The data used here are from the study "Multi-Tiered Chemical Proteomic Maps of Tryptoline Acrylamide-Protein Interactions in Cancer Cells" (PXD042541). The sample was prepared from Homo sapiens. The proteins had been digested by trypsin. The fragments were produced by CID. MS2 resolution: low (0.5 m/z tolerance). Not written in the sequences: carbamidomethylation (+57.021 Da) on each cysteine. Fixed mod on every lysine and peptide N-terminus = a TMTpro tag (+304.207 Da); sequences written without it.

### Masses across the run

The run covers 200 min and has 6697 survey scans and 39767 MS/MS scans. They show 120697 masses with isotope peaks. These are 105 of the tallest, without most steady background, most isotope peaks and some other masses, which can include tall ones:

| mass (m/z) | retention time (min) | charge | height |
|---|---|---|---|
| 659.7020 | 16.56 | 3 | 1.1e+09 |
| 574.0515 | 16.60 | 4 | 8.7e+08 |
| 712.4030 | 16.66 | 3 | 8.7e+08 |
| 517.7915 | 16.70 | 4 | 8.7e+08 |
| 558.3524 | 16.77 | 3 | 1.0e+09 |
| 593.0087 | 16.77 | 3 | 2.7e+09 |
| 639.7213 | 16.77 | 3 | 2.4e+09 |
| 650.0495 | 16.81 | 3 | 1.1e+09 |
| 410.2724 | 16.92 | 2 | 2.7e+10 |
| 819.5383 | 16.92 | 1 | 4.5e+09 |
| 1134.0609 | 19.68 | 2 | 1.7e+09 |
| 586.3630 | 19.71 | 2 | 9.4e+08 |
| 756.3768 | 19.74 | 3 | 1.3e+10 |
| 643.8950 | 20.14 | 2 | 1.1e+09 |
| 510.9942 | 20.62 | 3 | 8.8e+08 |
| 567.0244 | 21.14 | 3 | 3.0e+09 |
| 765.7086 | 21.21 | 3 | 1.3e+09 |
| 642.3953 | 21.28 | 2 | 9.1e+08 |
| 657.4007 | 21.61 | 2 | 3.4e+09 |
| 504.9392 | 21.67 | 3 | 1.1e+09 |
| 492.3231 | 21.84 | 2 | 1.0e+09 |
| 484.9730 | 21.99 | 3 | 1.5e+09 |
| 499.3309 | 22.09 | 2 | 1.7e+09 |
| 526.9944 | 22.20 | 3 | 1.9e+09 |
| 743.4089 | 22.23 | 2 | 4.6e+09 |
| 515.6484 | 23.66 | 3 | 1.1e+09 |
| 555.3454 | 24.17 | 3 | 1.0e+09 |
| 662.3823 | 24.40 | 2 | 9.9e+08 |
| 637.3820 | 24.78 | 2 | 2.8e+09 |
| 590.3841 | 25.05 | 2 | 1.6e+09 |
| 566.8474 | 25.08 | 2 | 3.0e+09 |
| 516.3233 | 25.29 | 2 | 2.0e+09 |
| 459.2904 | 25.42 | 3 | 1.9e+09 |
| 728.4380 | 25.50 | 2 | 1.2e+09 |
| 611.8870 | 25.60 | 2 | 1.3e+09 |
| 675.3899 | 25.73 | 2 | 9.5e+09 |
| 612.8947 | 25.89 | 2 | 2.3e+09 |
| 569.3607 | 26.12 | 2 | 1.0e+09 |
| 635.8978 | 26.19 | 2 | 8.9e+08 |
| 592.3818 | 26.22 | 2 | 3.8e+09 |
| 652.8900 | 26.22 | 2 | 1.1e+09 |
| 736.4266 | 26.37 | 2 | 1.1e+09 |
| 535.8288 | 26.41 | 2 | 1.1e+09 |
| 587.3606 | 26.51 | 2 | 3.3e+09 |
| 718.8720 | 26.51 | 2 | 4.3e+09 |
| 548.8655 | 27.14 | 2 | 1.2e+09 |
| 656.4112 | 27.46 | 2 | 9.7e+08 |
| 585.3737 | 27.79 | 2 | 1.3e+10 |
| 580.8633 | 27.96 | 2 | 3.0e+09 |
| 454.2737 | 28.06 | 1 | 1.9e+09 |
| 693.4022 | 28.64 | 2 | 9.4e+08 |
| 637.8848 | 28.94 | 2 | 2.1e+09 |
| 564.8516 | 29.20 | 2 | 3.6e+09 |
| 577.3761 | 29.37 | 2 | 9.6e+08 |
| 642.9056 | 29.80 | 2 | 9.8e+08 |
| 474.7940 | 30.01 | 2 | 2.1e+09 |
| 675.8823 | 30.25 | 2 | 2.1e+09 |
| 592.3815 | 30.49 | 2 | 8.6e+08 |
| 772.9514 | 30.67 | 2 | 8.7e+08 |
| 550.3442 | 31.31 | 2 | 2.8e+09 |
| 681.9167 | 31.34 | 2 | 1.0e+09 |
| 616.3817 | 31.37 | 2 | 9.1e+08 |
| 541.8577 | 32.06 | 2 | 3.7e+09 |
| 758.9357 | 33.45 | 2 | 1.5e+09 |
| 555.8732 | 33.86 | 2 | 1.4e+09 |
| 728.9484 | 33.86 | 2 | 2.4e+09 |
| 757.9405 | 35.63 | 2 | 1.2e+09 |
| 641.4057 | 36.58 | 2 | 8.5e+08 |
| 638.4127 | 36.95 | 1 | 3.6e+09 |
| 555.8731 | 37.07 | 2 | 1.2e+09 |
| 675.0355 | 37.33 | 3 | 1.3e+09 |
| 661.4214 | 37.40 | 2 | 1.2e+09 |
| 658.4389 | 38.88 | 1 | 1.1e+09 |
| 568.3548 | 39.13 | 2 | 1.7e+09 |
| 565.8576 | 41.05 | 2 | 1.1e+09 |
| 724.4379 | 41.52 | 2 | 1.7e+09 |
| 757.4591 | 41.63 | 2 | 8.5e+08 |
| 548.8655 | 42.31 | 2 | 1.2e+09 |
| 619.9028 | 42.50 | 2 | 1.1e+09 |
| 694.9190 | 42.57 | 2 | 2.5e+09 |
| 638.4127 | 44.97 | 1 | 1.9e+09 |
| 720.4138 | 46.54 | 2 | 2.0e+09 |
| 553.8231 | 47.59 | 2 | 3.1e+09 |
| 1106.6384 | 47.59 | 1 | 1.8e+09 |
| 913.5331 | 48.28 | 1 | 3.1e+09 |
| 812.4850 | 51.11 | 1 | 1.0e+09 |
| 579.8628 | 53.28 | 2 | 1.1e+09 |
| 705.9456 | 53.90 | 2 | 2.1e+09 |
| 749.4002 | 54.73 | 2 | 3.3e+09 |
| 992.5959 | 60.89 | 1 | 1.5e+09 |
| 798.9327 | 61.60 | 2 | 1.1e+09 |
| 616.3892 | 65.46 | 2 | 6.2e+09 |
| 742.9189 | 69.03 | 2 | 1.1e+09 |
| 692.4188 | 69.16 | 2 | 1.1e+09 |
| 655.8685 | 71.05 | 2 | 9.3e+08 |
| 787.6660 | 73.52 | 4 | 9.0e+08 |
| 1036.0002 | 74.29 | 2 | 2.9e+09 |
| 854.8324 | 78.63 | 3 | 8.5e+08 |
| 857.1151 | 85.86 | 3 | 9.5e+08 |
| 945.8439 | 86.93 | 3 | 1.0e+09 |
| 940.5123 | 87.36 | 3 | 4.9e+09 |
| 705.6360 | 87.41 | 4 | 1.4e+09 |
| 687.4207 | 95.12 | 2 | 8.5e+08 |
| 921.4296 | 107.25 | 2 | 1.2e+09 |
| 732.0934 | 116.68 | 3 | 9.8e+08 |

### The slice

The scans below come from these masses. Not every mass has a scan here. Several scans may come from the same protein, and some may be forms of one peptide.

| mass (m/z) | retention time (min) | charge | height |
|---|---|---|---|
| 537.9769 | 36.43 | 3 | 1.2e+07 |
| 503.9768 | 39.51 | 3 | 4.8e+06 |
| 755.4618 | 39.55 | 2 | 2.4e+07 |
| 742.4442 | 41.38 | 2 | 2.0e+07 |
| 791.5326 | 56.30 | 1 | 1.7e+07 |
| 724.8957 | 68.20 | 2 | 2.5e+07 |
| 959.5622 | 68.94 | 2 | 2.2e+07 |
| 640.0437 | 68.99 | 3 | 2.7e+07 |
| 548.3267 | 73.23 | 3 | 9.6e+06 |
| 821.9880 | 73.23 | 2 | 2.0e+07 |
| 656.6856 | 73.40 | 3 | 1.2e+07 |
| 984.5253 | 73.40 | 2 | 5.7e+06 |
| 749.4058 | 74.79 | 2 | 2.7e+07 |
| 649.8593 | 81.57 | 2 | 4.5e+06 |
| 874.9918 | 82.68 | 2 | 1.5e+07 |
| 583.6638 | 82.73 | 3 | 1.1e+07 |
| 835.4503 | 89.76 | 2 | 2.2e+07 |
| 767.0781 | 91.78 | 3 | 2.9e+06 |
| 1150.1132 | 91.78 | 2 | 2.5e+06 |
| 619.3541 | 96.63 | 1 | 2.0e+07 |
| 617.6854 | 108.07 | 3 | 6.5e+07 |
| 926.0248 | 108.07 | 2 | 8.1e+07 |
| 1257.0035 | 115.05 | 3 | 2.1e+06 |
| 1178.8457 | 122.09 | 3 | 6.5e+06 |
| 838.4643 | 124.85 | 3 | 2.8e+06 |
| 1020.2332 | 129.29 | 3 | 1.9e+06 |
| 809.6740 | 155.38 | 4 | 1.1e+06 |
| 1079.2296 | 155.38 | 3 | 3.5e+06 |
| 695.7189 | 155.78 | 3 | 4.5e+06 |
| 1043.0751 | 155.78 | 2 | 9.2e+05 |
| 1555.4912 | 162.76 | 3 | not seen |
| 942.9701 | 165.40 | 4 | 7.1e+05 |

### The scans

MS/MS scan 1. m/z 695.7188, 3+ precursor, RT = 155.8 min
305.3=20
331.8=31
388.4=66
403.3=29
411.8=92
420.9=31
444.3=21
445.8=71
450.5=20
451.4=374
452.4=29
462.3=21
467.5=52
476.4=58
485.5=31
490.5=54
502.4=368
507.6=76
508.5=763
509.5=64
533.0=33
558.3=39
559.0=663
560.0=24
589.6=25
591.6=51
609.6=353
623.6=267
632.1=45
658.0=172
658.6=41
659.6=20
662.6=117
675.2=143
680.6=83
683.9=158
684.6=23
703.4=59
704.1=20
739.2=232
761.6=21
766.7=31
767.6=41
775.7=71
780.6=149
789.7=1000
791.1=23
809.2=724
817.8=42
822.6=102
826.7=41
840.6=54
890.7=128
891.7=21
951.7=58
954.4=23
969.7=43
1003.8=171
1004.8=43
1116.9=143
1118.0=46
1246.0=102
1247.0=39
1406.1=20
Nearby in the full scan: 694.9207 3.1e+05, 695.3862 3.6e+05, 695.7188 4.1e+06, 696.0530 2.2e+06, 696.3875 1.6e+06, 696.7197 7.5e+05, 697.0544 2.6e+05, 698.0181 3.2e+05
Possible peptides:
1. VDLEELIECATGK: confident
From: SHC SH2 domain-binding protein 1 (SHCBP1, Q8NEM2)
Identified fragments: y1 451.4 | y2 508.5 | y3 609.6 | y3(2+) 305.3 | y4 680.6 | y5 840.6 | y5(2+) 420.9 | y6 969.7 | y6(2+) 485.5 | b4 761.6 | b5 890.7 | b6 1003.8 | b6(2+) 502.4 | b7 1116.9 | b7(2+) 559.0 | b8 1246.0 | b8(2+) 623.6 | b9 1406.1 | b10(2+) 739.2 | b11(2+) 789.7 | y2-18 490.5 | y3-18 591.6 | y4-18 662.6 | y5-18 822.6 | b11-18(2+) 780.6 | b12-18(2+) 809.2 | y1 iso1 452.4 | y2 iso1 509.5 | b5 iso1 891.7 | b6 iso1 1004.8 | b7 iso1 1118.0 | b8 iso1 1247.0

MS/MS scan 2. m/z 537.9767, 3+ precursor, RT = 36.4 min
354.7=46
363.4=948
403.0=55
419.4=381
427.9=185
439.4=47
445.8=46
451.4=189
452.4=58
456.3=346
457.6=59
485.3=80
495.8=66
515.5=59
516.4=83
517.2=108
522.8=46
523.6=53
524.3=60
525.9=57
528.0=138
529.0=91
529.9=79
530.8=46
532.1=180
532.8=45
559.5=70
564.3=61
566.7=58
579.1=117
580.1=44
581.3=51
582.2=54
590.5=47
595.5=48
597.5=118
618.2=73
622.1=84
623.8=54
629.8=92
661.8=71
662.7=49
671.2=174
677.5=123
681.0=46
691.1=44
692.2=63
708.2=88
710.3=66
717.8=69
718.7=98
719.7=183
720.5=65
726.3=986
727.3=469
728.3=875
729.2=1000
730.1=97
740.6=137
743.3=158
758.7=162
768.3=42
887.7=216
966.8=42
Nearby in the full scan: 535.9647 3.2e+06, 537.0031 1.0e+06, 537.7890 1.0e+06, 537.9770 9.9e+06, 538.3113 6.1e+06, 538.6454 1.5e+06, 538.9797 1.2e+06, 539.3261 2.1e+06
Possible peptides:
1. NPLEELRPSPR: confident
From: Tastin (TROAP, Q12815)
Identified fragments: y4 456.3 | y6(2+) 363.4 | y7(2+) 427.9 | y10(2+) 597.5 | b1 419.4 | b2 516.4 | b3 629.8 | b4 758.7 | b5 887.7 | b7(2+) 579.1 | b9(2+) 671.2 | b10(2+) 719.7 | b4-18 740.6

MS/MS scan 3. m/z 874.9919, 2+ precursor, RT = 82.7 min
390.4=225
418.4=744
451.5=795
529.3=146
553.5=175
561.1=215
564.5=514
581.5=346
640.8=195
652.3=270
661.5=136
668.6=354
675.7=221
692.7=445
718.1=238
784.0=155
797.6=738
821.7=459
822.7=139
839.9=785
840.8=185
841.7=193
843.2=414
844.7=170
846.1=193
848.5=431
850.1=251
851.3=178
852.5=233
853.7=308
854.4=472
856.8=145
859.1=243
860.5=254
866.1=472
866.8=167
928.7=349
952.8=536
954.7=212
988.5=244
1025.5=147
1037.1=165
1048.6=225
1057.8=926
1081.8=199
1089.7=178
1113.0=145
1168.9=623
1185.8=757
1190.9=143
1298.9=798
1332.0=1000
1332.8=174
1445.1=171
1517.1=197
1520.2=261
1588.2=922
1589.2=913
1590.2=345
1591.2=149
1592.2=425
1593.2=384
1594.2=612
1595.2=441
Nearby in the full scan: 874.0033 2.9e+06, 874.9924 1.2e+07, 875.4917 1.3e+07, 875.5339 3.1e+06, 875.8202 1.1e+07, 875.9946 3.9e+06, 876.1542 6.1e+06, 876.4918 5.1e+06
Possible peptides:
1. LYSEMEQLK: confident
From: SHC SH2 domain-binding protein 1 (SHCBP1, Q8NEM2)
Identified fragments: y1 451.5 | y2 564.5 | y3 692.7 | y4 821.7 | y5 952.8 | y6 1081.8 | y7 1168.9 | y8 1332.0 | b1 418.4 | b2 581.5 | b3 668.6 | b4 797.6 | b5 928.7 | b6 1057.8 | b7 1185.8 | b8 1298.9 | y3-17 675.7 | a1 390.4 | a2 553.5 | prec-18(2+) 866.1 | y4 iso1 822.7 | y8 iso1 1332.8

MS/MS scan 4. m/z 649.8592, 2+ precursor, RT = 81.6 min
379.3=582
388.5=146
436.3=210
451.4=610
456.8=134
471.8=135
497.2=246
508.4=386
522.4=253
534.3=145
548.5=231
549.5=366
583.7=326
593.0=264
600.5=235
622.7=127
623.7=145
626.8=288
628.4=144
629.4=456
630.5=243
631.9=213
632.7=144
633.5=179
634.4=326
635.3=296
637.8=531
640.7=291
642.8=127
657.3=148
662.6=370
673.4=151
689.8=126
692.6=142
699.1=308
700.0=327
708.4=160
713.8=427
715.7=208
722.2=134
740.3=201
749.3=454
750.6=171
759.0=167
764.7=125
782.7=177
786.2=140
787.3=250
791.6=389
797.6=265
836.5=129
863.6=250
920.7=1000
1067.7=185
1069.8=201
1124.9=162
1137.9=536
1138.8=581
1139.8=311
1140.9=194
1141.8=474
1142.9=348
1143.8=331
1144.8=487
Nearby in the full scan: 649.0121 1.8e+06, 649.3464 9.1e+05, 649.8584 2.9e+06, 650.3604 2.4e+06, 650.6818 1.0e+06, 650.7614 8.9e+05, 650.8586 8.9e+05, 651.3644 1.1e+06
Possible peptides:
1. MILEEFGR: confident
From: Protein lin-54 homolog (LIN54, Q6MZP7) (or a close relative)
Identified fragments: y3 379.3 | y4 508.4 | y6 750.6 | y7 863.6 | b1 436.3 | b2 549.5 | b3 662.6 | b4 791.6 | b5 920.7 | b6 1067.7 | a3 634.4

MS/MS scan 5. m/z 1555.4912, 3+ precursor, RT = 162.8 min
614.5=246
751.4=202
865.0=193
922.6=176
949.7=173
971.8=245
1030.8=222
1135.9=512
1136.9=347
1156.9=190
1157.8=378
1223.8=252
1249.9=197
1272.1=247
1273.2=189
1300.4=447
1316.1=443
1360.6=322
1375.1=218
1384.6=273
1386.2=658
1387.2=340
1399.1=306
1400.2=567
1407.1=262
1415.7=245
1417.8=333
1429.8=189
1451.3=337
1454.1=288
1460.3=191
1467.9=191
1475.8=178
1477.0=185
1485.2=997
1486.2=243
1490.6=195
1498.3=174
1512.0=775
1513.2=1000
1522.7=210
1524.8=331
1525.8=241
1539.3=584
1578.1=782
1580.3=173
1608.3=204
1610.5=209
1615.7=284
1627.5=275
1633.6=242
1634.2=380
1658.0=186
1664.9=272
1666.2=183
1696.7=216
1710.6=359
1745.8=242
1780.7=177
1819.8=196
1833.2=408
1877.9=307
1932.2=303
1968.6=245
Possible peptides:
1. IIPTLEEGLQLPSPTATSQLPLESDAVECLNYQHYK at M+1: fairly confident
From: Heterogeneous nuclear ribonucleoprotein K (HNRNPK, P61978)
Identified fragments: y2 614.5 | y3 751.4 | y6 1156.9 | y8 1429.8 | y10 1658.0 | y11(2+) 865.0 | y12(2+) 922.6 | y14(2+) 1030.8 | y16(2+) 1135.9 | y21(2+) 1386.2 | y23(2+) 1485.2 | y26(2+) 1633.6 | b6 971.8 | b8 1157.8 | b10 1399.1 | b11 1512.0 | y23-18(2+) 1475.8 | b30-18(2+) or y28-17(2+) 1745.8

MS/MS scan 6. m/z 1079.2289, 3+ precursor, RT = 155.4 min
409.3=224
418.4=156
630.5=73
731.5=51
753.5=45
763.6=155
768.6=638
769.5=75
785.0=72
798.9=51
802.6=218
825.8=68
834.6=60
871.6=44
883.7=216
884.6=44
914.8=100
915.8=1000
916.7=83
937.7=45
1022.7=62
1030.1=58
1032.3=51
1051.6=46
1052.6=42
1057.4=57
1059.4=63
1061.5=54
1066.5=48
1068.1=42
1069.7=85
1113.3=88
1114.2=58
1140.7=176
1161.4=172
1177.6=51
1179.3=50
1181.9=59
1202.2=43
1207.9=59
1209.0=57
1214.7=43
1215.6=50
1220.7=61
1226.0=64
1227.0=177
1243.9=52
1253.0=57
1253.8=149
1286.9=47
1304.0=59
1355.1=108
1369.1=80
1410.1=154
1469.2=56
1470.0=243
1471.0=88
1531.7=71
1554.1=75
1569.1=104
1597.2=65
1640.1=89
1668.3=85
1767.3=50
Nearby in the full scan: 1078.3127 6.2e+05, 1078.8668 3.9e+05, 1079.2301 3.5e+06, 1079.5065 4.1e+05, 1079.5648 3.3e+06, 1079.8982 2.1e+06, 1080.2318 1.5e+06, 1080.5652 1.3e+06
Possible peptides:
1. LPDTALPTLQNGAAVTDLAWDPFDPHR: confident
From: Coronin-7 (CORO7, P57737)
Identified fragments: y3 409.3 | y6 768.6 | y7 883.7 | y8 1069.7 | y9 1140.7 | y10 1253.8 | y11 1369.1 | y12 1470.0 | y13 1569.1 | y14 1640.1 | y21(2+) 1161.4 | y24(2+) 1304.0 | y26(2+) 1410.1 | b1 418.4 | b3 630.5 | b4 731.5 | b5 802.6 | b6 915.8 | b9 1227.0 | b10 1355.1 | b11 1469.2 | b12(2+) 763.6 | b13 1597.2 | b14 1668.3 | b14(2+) 834.6 | b15 1767.3 | b20(2+) 1177.6 | b26(2+) 1531.7 | b14-18(2+) 825.8 | b21-18(2+) 1226.0 | y6 iso1 769.5 | b6 iso1 916.7 | y12 iso1 1471.0

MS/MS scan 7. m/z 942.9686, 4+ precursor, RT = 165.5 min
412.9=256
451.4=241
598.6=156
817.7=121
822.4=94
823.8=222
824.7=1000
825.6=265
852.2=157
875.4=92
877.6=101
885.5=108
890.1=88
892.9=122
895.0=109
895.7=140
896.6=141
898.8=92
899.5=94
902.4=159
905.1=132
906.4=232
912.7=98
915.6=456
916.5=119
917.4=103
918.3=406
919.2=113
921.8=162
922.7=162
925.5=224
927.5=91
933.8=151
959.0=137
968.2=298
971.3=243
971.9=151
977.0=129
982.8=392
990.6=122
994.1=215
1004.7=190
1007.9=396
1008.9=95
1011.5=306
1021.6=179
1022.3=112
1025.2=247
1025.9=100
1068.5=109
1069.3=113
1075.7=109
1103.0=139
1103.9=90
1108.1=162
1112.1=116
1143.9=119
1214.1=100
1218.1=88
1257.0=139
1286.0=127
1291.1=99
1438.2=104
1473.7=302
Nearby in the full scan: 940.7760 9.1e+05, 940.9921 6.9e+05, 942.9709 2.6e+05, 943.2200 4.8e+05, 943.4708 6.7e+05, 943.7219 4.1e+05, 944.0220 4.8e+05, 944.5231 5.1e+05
Possible peptides:
1. LESPTTPLLDDM(+15.99)DGSQDSPIFMYAPEFK: leaning
2. LESPTTPLLDDMDGSQDSPIFM(+15.99)YAPEFK: doubtful
These differ only in where the modification sits.
From: Thioredoxin-interacting protein (TXNIP, Q9H3M7)
Identified fragments for the leading candidate: y1 451.4 | y2 598.6 | y4 824.7 | y4(2+) 412.9 | y5 895.7 | y14(2+) 982.8 | b6 933.8 | b8 1143.9 | b9 1257.0 | b18(2+) 1112.1 | b21(2+) 1291.1 | b23(2+) 1438.2 | y5-18 877.6 | b6-18 915.6 | y11(2+) or b12(2+) 817.7 | y16(2+) or b17(2+) 1068.5 | y4 iso1 825.6 | b6-18 iso1 916.5

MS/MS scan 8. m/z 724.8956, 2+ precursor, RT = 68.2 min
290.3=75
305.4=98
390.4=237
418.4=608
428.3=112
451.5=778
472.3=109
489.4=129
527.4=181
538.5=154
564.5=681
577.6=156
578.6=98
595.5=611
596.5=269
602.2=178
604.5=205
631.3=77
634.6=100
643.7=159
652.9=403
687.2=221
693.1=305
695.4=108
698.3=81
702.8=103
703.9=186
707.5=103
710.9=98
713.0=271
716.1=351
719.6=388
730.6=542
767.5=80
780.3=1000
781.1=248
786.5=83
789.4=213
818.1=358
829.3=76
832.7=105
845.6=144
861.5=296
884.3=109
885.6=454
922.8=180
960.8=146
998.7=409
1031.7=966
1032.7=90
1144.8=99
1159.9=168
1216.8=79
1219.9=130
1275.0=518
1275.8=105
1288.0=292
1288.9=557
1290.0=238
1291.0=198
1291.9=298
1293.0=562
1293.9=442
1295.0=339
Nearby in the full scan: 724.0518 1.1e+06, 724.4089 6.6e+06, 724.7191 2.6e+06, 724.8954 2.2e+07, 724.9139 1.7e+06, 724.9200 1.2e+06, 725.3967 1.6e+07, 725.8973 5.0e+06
Possible peptides:
1. IWDLQAGADR: confident
From: Coronin-7 (CORO7, P57737)
Identified fragments: y2 290.3 | y5 489.4 | y7 730.6 | y8 845.6 | b2 604.5 | b3 719.6 | b4 832.7 | b5 960.8 | b8 1159.9 | b9 1275.0 | y5-17 472.3 | a1 390.4 | y4 or b1 418.4 | y9 or b6 1031.7 | prec-18(2+) 716.1 | b9 iso1 1275.8

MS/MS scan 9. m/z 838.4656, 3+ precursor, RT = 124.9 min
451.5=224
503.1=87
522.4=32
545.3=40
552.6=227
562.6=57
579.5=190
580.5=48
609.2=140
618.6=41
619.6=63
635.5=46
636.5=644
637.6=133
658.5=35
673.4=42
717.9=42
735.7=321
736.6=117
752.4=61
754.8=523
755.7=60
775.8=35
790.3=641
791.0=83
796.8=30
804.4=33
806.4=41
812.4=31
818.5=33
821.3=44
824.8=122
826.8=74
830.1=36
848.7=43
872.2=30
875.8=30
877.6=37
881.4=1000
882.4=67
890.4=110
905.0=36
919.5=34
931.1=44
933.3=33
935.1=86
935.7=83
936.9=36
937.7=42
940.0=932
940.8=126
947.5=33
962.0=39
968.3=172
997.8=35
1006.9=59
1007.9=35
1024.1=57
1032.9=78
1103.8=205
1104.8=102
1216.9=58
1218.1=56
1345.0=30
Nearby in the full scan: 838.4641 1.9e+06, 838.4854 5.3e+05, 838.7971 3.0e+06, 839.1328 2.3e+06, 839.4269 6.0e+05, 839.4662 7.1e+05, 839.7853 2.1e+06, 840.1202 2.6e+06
Possible peptides:
1. DPSEEAAVLQYASLVGQK: confident
From: Isoform ATE1-2 of Arginyl-tRNA--protein transferase 1 (ATE1, O95260-2) (or a close relative)
Identified fragments: y1 451.5 | y2 579.5 | y3 636.5 | y4 735.7 | y5 848.7 | y6 935.7 | y12(2+) 791.0 | y13(2+) 826.8 | b7(2+) 503.1 | b8 1103.8 | b8(2+) 552.6 | b9 1216.9 | b9(2+) 609.2 | b11(2+) 754.8 | b12(2+) 790.3 | b14(2+) 890.4 | b15(2+) 940.0 | b16(2+) 968.3 | y3-17 619.6 | b13-18(2+) 824.8 | b14-18(2+) 881.4 | y2 iso1 580.5 | y3 iso1 637.6 | y4 iso1 736.6 | y6 iso1 936.9 | b8 iso1 1104.8 | b9 iso1 1218.1

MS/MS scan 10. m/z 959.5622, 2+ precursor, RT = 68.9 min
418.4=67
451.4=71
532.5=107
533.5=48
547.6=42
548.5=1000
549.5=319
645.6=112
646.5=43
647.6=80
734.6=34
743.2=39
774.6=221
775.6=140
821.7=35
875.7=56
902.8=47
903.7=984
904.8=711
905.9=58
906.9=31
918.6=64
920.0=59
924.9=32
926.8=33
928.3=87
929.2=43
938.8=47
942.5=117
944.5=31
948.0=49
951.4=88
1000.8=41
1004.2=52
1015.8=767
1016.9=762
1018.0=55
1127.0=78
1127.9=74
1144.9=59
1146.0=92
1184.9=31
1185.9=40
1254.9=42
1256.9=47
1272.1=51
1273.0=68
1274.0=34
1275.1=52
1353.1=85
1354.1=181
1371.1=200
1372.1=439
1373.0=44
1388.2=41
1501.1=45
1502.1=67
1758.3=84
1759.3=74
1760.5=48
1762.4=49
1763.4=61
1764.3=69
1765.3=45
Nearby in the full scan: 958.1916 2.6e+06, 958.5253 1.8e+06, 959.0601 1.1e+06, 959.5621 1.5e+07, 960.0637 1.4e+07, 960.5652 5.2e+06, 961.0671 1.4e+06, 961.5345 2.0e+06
Possible peptides:
1. LNLEEPPSSVPK: confident
From: Receptor-interacting serine/threonine-protein kinase 3 (RIPK3, Q9Y572)
Identified fragments: y1 451.4 | y2 548.5 | y3 647.6 | y4 734.6 | y5 821.7 | y6 918.6 | y7 1015.8 | y8 1144.9 | b1 418.4 | b2 532.5 | b3 645.6 | b4 774.6 | b5 903.7 | b6 1000.8 | b8 1184.9 | b10 1371.1 | b9-17 1254.9 | a5 875.7 | prec-17(2+) 951.4 | b2 iso1 533.5 | y2 iso1 549.5 | b3 iso1 646.5 | b4 iso1 775.6 | b5 iso1 904.8

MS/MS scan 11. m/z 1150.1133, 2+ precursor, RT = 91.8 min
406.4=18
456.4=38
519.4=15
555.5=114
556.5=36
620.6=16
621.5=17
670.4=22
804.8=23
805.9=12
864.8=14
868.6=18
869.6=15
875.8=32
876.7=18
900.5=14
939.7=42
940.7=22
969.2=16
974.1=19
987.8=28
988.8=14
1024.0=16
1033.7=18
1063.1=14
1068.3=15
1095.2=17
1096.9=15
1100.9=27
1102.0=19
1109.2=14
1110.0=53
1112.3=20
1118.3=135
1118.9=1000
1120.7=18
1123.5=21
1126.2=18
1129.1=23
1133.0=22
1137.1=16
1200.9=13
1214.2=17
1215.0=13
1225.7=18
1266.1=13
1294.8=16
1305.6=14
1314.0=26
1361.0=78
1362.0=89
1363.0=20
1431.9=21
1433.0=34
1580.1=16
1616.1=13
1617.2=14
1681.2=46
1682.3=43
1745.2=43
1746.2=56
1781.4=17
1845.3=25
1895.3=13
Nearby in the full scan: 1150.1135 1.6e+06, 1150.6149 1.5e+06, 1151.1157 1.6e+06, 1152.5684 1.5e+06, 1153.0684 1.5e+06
Possible peptides:
1. TLTTM(+15.99)APYLSTEDVPLAR: fairly confident
From: Importin-4 (IPO4, Q8TEX9)
Identified fragments: y4 456.4 | y5 555.5 | y6 670.4 | y9 987.8 | y10 1100.9 | y12 1361.0 | y13 1431.9 | b6 939.7 | b13 1745.2 | y5 iso1 556.5 | b6 iso1 940.7 | y9 iso1 988.8 | y10 iso1 1102.0 | b13 iso1 1746.2

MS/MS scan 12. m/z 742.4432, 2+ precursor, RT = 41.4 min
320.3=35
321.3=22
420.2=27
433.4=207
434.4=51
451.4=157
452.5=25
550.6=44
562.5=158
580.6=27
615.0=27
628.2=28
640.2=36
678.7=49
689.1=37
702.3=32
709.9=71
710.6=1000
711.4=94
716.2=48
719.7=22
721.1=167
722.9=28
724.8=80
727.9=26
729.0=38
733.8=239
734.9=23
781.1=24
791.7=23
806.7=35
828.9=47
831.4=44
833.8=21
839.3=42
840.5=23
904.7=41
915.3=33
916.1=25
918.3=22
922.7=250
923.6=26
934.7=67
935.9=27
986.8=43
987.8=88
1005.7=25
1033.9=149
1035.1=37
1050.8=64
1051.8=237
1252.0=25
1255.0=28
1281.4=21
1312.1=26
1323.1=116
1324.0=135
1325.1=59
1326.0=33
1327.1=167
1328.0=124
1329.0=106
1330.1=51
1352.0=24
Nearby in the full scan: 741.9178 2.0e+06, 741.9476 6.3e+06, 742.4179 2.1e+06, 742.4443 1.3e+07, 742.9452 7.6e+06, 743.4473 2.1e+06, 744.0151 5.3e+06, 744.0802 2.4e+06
Possible peptides:
1. QEPFQVK: tentative
From: Deubiquitinase MYSM1 (MYSM1, Q5VVJ2), if the peptide is right
Identified fragments: y1 451.4 | y2 550.6 | y3 678.7 | y5 922.7 | y6 1051.8 | b1 433.4 | b2 562.5 | b4 806.7 | b5 934.7 | b6 1033.9 | y5-18 904.7 | a6 1005.7 | prec-18(2+) 733.8 | y1 iso1 452.5 | y5 iso1 923.6

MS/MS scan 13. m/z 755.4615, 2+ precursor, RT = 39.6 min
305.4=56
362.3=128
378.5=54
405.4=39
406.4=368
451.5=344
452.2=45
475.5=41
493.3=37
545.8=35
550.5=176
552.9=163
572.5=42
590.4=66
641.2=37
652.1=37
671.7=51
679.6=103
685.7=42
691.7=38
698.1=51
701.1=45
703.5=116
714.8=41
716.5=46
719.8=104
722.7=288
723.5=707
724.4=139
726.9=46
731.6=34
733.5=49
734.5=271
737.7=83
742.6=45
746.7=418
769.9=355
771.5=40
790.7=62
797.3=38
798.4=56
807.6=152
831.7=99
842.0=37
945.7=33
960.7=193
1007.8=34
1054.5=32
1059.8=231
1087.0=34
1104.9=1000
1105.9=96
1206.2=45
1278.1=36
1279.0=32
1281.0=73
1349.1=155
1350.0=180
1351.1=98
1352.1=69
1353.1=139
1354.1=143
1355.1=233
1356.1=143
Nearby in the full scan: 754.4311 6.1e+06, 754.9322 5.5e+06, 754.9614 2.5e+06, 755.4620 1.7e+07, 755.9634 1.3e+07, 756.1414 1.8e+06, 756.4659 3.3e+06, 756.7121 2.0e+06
Possible peptides:
1. TPSLQEVK: confident
From: Tastin (TROAP, Q12815)
Identified fragments: y1 451.5 | y2 550.5 | y3 679.6 | y4 807.6 | y6 1007.8 | y7 1104.9 | y7(2+) 552.9 | b1 406.4 | b3 590.4 | b4 703.5 | b5 831.7 | b6 960.7 | b7 1059.8 | y4-17 790.7 | b3-18 572.5 | b4-18 685.7 | a1 378.5 | a2 475.5 | prec-18(2+) 746.7 | y7 iso1 1105.9

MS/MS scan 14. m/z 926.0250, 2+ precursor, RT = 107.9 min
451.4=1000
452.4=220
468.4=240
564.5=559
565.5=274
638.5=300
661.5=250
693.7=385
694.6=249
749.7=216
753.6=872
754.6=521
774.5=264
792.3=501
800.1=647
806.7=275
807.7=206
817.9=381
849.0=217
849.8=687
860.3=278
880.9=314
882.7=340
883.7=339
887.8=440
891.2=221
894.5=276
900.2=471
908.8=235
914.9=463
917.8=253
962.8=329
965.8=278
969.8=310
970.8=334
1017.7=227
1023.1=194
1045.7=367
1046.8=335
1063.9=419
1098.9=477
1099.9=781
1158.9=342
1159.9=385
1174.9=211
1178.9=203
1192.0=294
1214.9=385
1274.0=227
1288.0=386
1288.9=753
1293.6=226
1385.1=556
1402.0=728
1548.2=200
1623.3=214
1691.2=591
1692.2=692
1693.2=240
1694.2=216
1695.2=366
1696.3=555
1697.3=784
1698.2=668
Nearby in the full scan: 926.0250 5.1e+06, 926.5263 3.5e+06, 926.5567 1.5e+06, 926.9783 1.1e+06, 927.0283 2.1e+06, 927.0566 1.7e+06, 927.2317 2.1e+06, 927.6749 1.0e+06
Possible peptides:
1. YGIDEYLELK: confident
From: Succinate-semialdehyde dehydrogenase, mitochondrial (ALDH5A1, P51649)
Identified fragments: y1 451.4 | y2 564.5 | y3 693.7 | y4 806.7 | y5 969.8 | y6 1098.9 | b1 468.4 | b3 638.5 | b4 753.6 | b5 882.7 | b6 1045.7 | b7 1158.9 | a6 1017.7 | y1 iso1 452.4 | y2 iso1 565.5 | b4 iso1 754.6

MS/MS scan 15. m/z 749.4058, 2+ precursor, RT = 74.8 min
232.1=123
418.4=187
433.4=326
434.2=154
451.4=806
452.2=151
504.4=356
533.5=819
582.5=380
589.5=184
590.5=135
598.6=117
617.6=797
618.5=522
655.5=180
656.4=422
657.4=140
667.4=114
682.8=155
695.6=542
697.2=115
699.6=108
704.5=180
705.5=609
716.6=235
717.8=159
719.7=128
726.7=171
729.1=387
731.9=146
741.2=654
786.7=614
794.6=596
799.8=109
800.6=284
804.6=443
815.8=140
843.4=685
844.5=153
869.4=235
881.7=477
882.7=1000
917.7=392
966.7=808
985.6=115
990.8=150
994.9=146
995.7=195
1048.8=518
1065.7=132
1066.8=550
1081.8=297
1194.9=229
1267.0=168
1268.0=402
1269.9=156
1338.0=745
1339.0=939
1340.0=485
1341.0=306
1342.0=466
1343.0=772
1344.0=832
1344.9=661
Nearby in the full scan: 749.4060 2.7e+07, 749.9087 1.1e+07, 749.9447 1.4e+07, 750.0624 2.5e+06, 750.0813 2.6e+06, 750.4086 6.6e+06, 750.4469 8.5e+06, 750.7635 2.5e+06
Possible peptides:
1. QAIPEFFEGR: confident
From: Deubiquitinase MYSM1 (MYSM1, Q5VVJ2)
Identified fragments: y2 232.1 | y5 655.5 | y7 881.7 | y8 994.9 | y9 1065.7 | y9(2+) 533.5 | b1 433.4 | b2 504.4 | b3 617.6 | b6 990.8 | b8 1267.0 | a3 589.5

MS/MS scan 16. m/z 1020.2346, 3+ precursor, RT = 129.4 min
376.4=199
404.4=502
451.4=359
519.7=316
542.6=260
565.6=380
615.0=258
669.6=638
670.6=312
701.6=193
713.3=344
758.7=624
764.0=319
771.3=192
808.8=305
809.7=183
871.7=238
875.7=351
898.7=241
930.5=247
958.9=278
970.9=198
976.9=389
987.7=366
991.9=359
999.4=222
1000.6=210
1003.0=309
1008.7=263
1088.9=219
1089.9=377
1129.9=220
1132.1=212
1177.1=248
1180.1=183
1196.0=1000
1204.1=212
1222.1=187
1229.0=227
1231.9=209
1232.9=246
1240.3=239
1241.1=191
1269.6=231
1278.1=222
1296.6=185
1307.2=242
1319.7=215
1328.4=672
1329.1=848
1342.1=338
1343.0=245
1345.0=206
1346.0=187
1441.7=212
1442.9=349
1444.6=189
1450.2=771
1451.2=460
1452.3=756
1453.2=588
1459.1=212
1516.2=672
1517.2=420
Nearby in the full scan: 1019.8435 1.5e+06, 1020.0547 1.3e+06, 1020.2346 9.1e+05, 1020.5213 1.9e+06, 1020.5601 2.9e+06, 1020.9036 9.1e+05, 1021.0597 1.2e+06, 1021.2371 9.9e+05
Possible peptides:
1. VPAEGLEEVLTTPETVLTGHTEK: confident
From: Coronin-7 (CORO7, P57737)
Identified fragments: y1 451.4 | y5 875.7 | y7 1089.9 | y11 1516.2 | y19(2+) 1180.1 | y22(2+) 1328.4 | b1 404.4 | b4 701.6 | b6 871.7 | b8 1129.9 | b9 1229.0 | b10 1342.1 | b11 1442.9 | b21(2+) 1240.3 | y22-18(2+) 1319.7 | b11-18(2+) 713.3 | a1 376.4 | b5 or y11(2+) 758.7 | y6 or b16-18(2+) 976.9 | b10 iso1 1343.0 | y11 iso1 1517.2

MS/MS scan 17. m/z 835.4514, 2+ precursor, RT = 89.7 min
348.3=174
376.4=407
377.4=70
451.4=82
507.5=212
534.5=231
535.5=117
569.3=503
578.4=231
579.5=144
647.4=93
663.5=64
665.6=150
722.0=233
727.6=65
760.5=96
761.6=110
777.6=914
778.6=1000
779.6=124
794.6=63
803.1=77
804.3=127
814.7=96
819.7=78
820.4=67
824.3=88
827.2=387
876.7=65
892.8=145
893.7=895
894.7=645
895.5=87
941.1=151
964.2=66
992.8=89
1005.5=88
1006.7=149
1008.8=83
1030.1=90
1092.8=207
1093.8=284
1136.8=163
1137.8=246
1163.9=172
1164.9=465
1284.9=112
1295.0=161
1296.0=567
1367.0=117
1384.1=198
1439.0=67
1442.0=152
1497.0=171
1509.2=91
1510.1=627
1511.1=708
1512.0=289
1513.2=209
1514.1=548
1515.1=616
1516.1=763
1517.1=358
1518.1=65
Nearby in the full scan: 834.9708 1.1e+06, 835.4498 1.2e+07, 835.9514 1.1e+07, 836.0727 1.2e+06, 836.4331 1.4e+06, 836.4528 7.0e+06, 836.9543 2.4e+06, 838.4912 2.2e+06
Possible peptides:
1. AMASLDNEFVLR: confident
From: Receptor-interacting serine/threonine-protein kinase 3 (RIPK3, Q9Y572)
Identified fragments: y4 534.5 | y5 663.5 | y6 777.6 | y8 1005.5 | y9 1092.8 | y10 1163.9 | b1 376.4 | b2 507.5 | b3 578.4 | b4 665.6 | b5 778.6 | b6 893.7 | b8 1136.8 | b4-18 647.4 | b5-17 761.6 | b6-17 876.7 | a1 348.3 | y6-17 or b5-18 760.5 | b1 iso1 377.4 | b5 iso1 779.6 | b6 iso1 894.7

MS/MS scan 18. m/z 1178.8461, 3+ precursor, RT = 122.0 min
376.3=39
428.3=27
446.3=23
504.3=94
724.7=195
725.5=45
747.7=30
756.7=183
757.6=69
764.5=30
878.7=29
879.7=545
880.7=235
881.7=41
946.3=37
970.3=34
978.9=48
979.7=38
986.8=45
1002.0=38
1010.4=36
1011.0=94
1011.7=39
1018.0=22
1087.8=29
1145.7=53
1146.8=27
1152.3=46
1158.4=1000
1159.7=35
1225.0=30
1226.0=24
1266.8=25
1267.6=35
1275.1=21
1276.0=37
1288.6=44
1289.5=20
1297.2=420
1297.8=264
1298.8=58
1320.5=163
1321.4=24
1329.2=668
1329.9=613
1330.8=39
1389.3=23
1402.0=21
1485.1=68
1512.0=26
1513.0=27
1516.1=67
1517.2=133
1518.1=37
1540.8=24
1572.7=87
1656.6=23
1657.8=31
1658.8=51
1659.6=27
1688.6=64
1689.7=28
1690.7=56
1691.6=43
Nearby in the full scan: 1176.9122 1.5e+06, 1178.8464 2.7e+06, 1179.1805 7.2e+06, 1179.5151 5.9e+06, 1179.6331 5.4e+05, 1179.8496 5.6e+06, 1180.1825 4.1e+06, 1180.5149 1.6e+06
Possible peptides:
1. AQPYDPNFYDETYDYGGFTMM(+15.99)FDDRR: tentative
2. AQPYDPNFYDETYDYGGFTM(+15.99)MFDDRR: tentative
These differ only in where the modification sits.
From: Heterogeneous nuclear ribonucleoprotein K (HNRNPK, P61978)
Identified fragments for the leading candidate: y7 986.8 | y8 1087.8 | y12 1512.0 | y12(2+) 756.7 | b1 376.3 | b2 504.3 | b4 764.5 | b5 879.7 | b5 iso1 880.7 | y12 iso1 1513.0

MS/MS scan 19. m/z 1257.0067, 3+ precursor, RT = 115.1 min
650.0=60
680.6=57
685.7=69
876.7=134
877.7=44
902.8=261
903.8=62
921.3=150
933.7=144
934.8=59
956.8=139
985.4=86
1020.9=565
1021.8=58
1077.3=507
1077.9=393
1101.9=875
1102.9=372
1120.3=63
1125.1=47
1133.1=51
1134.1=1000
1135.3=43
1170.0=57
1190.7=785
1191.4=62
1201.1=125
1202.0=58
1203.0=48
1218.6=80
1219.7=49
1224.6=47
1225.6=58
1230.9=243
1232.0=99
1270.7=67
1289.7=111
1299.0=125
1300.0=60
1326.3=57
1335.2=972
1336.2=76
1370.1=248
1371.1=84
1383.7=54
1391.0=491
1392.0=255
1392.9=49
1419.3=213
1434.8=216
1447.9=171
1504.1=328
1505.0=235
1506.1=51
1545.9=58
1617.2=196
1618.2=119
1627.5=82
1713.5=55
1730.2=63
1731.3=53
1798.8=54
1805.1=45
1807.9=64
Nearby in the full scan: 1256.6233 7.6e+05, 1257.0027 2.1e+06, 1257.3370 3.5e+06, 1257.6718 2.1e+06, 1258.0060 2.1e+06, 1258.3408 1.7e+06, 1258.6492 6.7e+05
Possible peptides:
1. RLQAEPGIEAPSGTEAGALLLCEPAGPVYTAGLR: confident
From: Octanoyl-[acyl-carrier-protein]:protein N-octanoyltransferase LIPT2, mitochondrial (LIPT2, A6NK58)
Identified fragments: y6 680.6 | y8 876.7 | y9 933.7 | y11 1101.9 | y12 1230.9 | y13 1391.0 | y14 1504.1 | y15 1617.2 | y16 1730.2 | y24(2+) 1201.1 | b5 902.8 | b8 1170.0 | b9 1299.0 | b10 1370.1 | b17(2+) 985.4 | b18(2+) 1020.9 | b19(2+) 1077.3 | b20(2+) 1134.1 | b21(2+) 1190.7 | b22(2+) 1270.7 | b24(2+) 1383.7 | b20-18(2+) 1125.1 | y8 iso1 877.7 | b5 iso1 903.8 | y9 iso1 934.8 | y11 iso1 1102.9 | y12 iso1 1232.0 | b9 iso1 1300.0 | b10 iso1 1371.1 | y13 iso1 1392.0 | y14 iso1 1505.0 | y15 iso1 1618.2 | y16 iso1 1731.3

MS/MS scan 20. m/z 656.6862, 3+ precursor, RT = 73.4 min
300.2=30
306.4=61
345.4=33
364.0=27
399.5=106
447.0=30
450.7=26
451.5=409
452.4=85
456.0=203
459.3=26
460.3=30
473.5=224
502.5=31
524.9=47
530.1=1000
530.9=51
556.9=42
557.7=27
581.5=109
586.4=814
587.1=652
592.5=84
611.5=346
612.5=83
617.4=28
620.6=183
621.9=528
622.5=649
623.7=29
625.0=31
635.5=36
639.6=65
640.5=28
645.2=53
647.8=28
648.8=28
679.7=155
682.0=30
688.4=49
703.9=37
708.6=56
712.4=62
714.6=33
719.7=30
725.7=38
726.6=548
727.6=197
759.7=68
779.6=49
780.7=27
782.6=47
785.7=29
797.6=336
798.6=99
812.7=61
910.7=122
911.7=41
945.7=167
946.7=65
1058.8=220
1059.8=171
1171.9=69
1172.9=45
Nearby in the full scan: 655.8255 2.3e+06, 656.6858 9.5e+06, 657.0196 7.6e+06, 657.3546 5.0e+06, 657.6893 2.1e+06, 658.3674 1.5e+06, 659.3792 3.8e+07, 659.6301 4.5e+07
Possible peptides:
1. AYQDYILADCK: confident
From: SHC SH2 domain-binding protein 1 (SHCBP1, Q8NEM2)
Identified fragments: y1 451.5 | y2 611.5 | y2(2+) 306.4 | y3 726.6 | y4 797.6 | y4(2+) 399.5 | y5 910.7 | y5(2+) 456.0 | b4 782.6 | b5 945.7 | b5(2+) 473.5 | b6 1058.8 | b6(2+) 530.1 | b7 1171.9 | b7(2+) 586.4 | b8(2+) 621.9 | b9(2+) 679.7 | b10(2+) 759.7 | y3-18 708.6 | y4-18 779.6 | a3 639.6 | y1 iso1 452.4 | y2 iso1 612.5 | y3 iso1 727.6 | y4 iso1 798.6 | y5 iso1 911.7 | b5 iso1 946.7 | b6 iso1 1059.8 | b7 iso1 1172.9

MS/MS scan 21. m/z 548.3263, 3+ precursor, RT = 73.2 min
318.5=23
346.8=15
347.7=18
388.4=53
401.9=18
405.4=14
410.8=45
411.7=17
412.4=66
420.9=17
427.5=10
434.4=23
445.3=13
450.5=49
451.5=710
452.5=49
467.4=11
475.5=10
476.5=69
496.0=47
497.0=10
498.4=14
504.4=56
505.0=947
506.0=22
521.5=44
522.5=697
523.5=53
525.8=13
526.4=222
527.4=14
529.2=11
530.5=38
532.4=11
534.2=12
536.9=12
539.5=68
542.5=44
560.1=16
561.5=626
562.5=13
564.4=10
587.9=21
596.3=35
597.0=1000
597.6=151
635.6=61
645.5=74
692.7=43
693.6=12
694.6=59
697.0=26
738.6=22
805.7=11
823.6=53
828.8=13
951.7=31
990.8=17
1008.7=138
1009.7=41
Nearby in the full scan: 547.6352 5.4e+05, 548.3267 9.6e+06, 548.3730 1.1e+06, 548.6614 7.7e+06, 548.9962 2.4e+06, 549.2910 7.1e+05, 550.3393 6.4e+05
Possible peptides:
1. ELFEQGLAK: confident
From: Deubiquitinase MYSM1 (MYSM1, Q5VVJ2)
Identified fragments: y1 451.5 | y2 522.5 | y3 635.6 | y3(2+) 318.5 | y4 692.7 | y5(2+) 410.8 | b3 694.6 | b4 823.6 | b4(2+) 412.4 | b5 951.7 | b5(2+) 476.5 | b6 1008.7 | b6(2+) 505.0 | b7(2+) 561.5 | b8(2+) 597.0 | b6-18(2+) 496.0 | y1 iso1 452.5 | y2 iso1 523.5 | y4 iso1 693.6 | b6 iso1 1009.7

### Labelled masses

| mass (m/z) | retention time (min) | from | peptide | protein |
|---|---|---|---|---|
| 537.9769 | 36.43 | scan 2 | NPLEELRPSPR | TROAP |
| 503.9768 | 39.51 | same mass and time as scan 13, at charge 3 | TPSLQEVK | TROAP |
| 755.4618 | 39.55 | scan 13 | TPSLQEVK | TROAP |
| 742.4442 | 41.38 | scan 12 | QEPFQVK (only a guess) | MYSM1, if the peptide is right |
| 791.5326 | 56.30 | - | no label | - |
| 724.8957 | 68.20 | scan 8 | IWDLQAGADR | CORO7 |
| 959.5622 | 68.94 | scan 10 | LNLEEPPSSVPK | RIPK3 |
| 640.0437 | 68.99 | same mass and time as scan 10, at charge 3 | LNLEEPPSSVPK | RIPK3 |
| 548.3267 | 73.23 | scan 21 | ELFEQGLAK | MYSM1 |
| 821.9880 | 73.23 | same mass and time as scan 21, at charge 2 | ELFEQGLAK | MYSM1 |
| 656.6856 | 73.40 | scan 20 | AYQDYILADCK | SHCBP1 |
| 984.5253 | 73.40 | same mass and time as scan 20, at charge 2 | AYQDYILADCK | SHCBP1 |
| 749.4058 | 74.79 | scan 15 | QAIPEFFEGR | MYSM1 |
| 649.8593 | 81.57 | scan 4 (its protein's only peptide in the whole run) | MILEEFGR | LIN54 (or a close relative) (rests on one peptide) |
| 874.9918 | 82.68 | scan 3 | LYSEMEQLK | SHCBP1 |
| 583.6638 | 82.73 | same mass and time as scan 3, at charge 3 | LYSEMEQLK | SHCBP1 |
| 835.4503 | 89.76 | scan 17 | AMASLDNEFVLR | RIPK3 |
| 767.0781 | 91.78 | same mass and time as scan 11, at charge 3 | TLTTM(+15.99)APYLSTEDVPLAR | IPO4 |
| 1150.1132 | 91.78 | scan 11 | TLTTM(+15.99)APYLSTEDVPLAR | IPO4 |
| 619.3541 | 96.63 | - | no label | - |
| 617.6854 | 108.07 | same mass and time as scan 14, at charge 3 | YGIDEYLELK | ALDH5A1 |
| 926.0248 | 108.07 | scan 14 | YGIDEYLELK | ALDH5A1 |
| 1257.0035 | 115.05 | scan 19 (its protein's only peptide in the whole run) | RLQAEPGIEAPSGTEAGALLLCEPAGPVYTAGLR | LIPT2 (rests on one peptide) |
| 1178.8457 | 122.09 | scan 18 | AQPYDPNFYDETYDYGGFTMM(+15.99)FDDRR (site uncertain) | HNRNPK |
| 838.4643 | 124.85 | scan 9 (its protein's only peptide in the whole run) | DPSEEAAVLQYASLVGQK | ATE1 (or a close relative) (rests on one peptide) |
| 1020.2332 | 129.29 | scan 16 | VPAEGLEEVLTTPETVLTGHTEK | CORO7 |
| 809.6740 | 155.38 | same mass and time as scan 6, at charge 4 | LPDTALPTLQNGAAVTDLAWDPFDPHR | CORO7 |
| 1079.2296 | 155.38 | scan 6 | LPDTALPTLQNGAAVTDLAWDPFDPHR | CORO7 |
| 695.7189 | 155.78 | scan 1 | VDLEELIECATGK | SHCBP1 |
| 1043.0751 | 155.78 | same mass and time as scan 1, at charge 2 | VDLEELIECATGK | SHCBP1 |
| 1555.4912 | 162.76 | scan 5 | IIPTLEEGLQLPSPTATSQLPLESDAVECLNYQHYK at M+1 | HNRNPK |
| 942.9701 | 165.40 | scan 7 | LESPTTPLLDDM(+15.99)DGSQDSPIFMYAPEFK (site uncertain) | TXNIP |

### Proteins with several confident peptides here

- Scans 1, 3 and 20: 3 peptides of SHC SH2 domain-binding protein 1 (SHCBP1, Q8NEM2). These scans cover residues 84-94, 288-296 and 583-595 of its 672 residues.
- Scans 2 and 13: 2 peptides of Tastin (TROAP, Q12815). These scans cover residues 90-100 and 424-431 of its 778 residues.
- Scans 5 and 18: 2 peptides of Heterogeneous nuclear ribonucleoprotein K (HNRNPK, P61978). These scans cover residues 104-139 and 222-247 of its 463 residues.
- Scans 6, 8 and 16: 3 peptides of Coronin-7 (CORO7, P57737). These scans cover residues 533-559, 574-596 and 621-630 of its 925 residues.
- Scans 10 and 17: 2 peptides of Receptor-interacting serine/threonine-protein kinase 3 (RIPK3, Q9Y572). These scans cover residues 63-74 and 352-363 of its 518 residues.
- Scans 15 and 21: 2 peptides of Deubiquitinase MYSM1 (MYSM1, Q5VVJ2). These scans cover residues 127-135 and 392-401 of its 828 residues. Scan 12 may belong here too.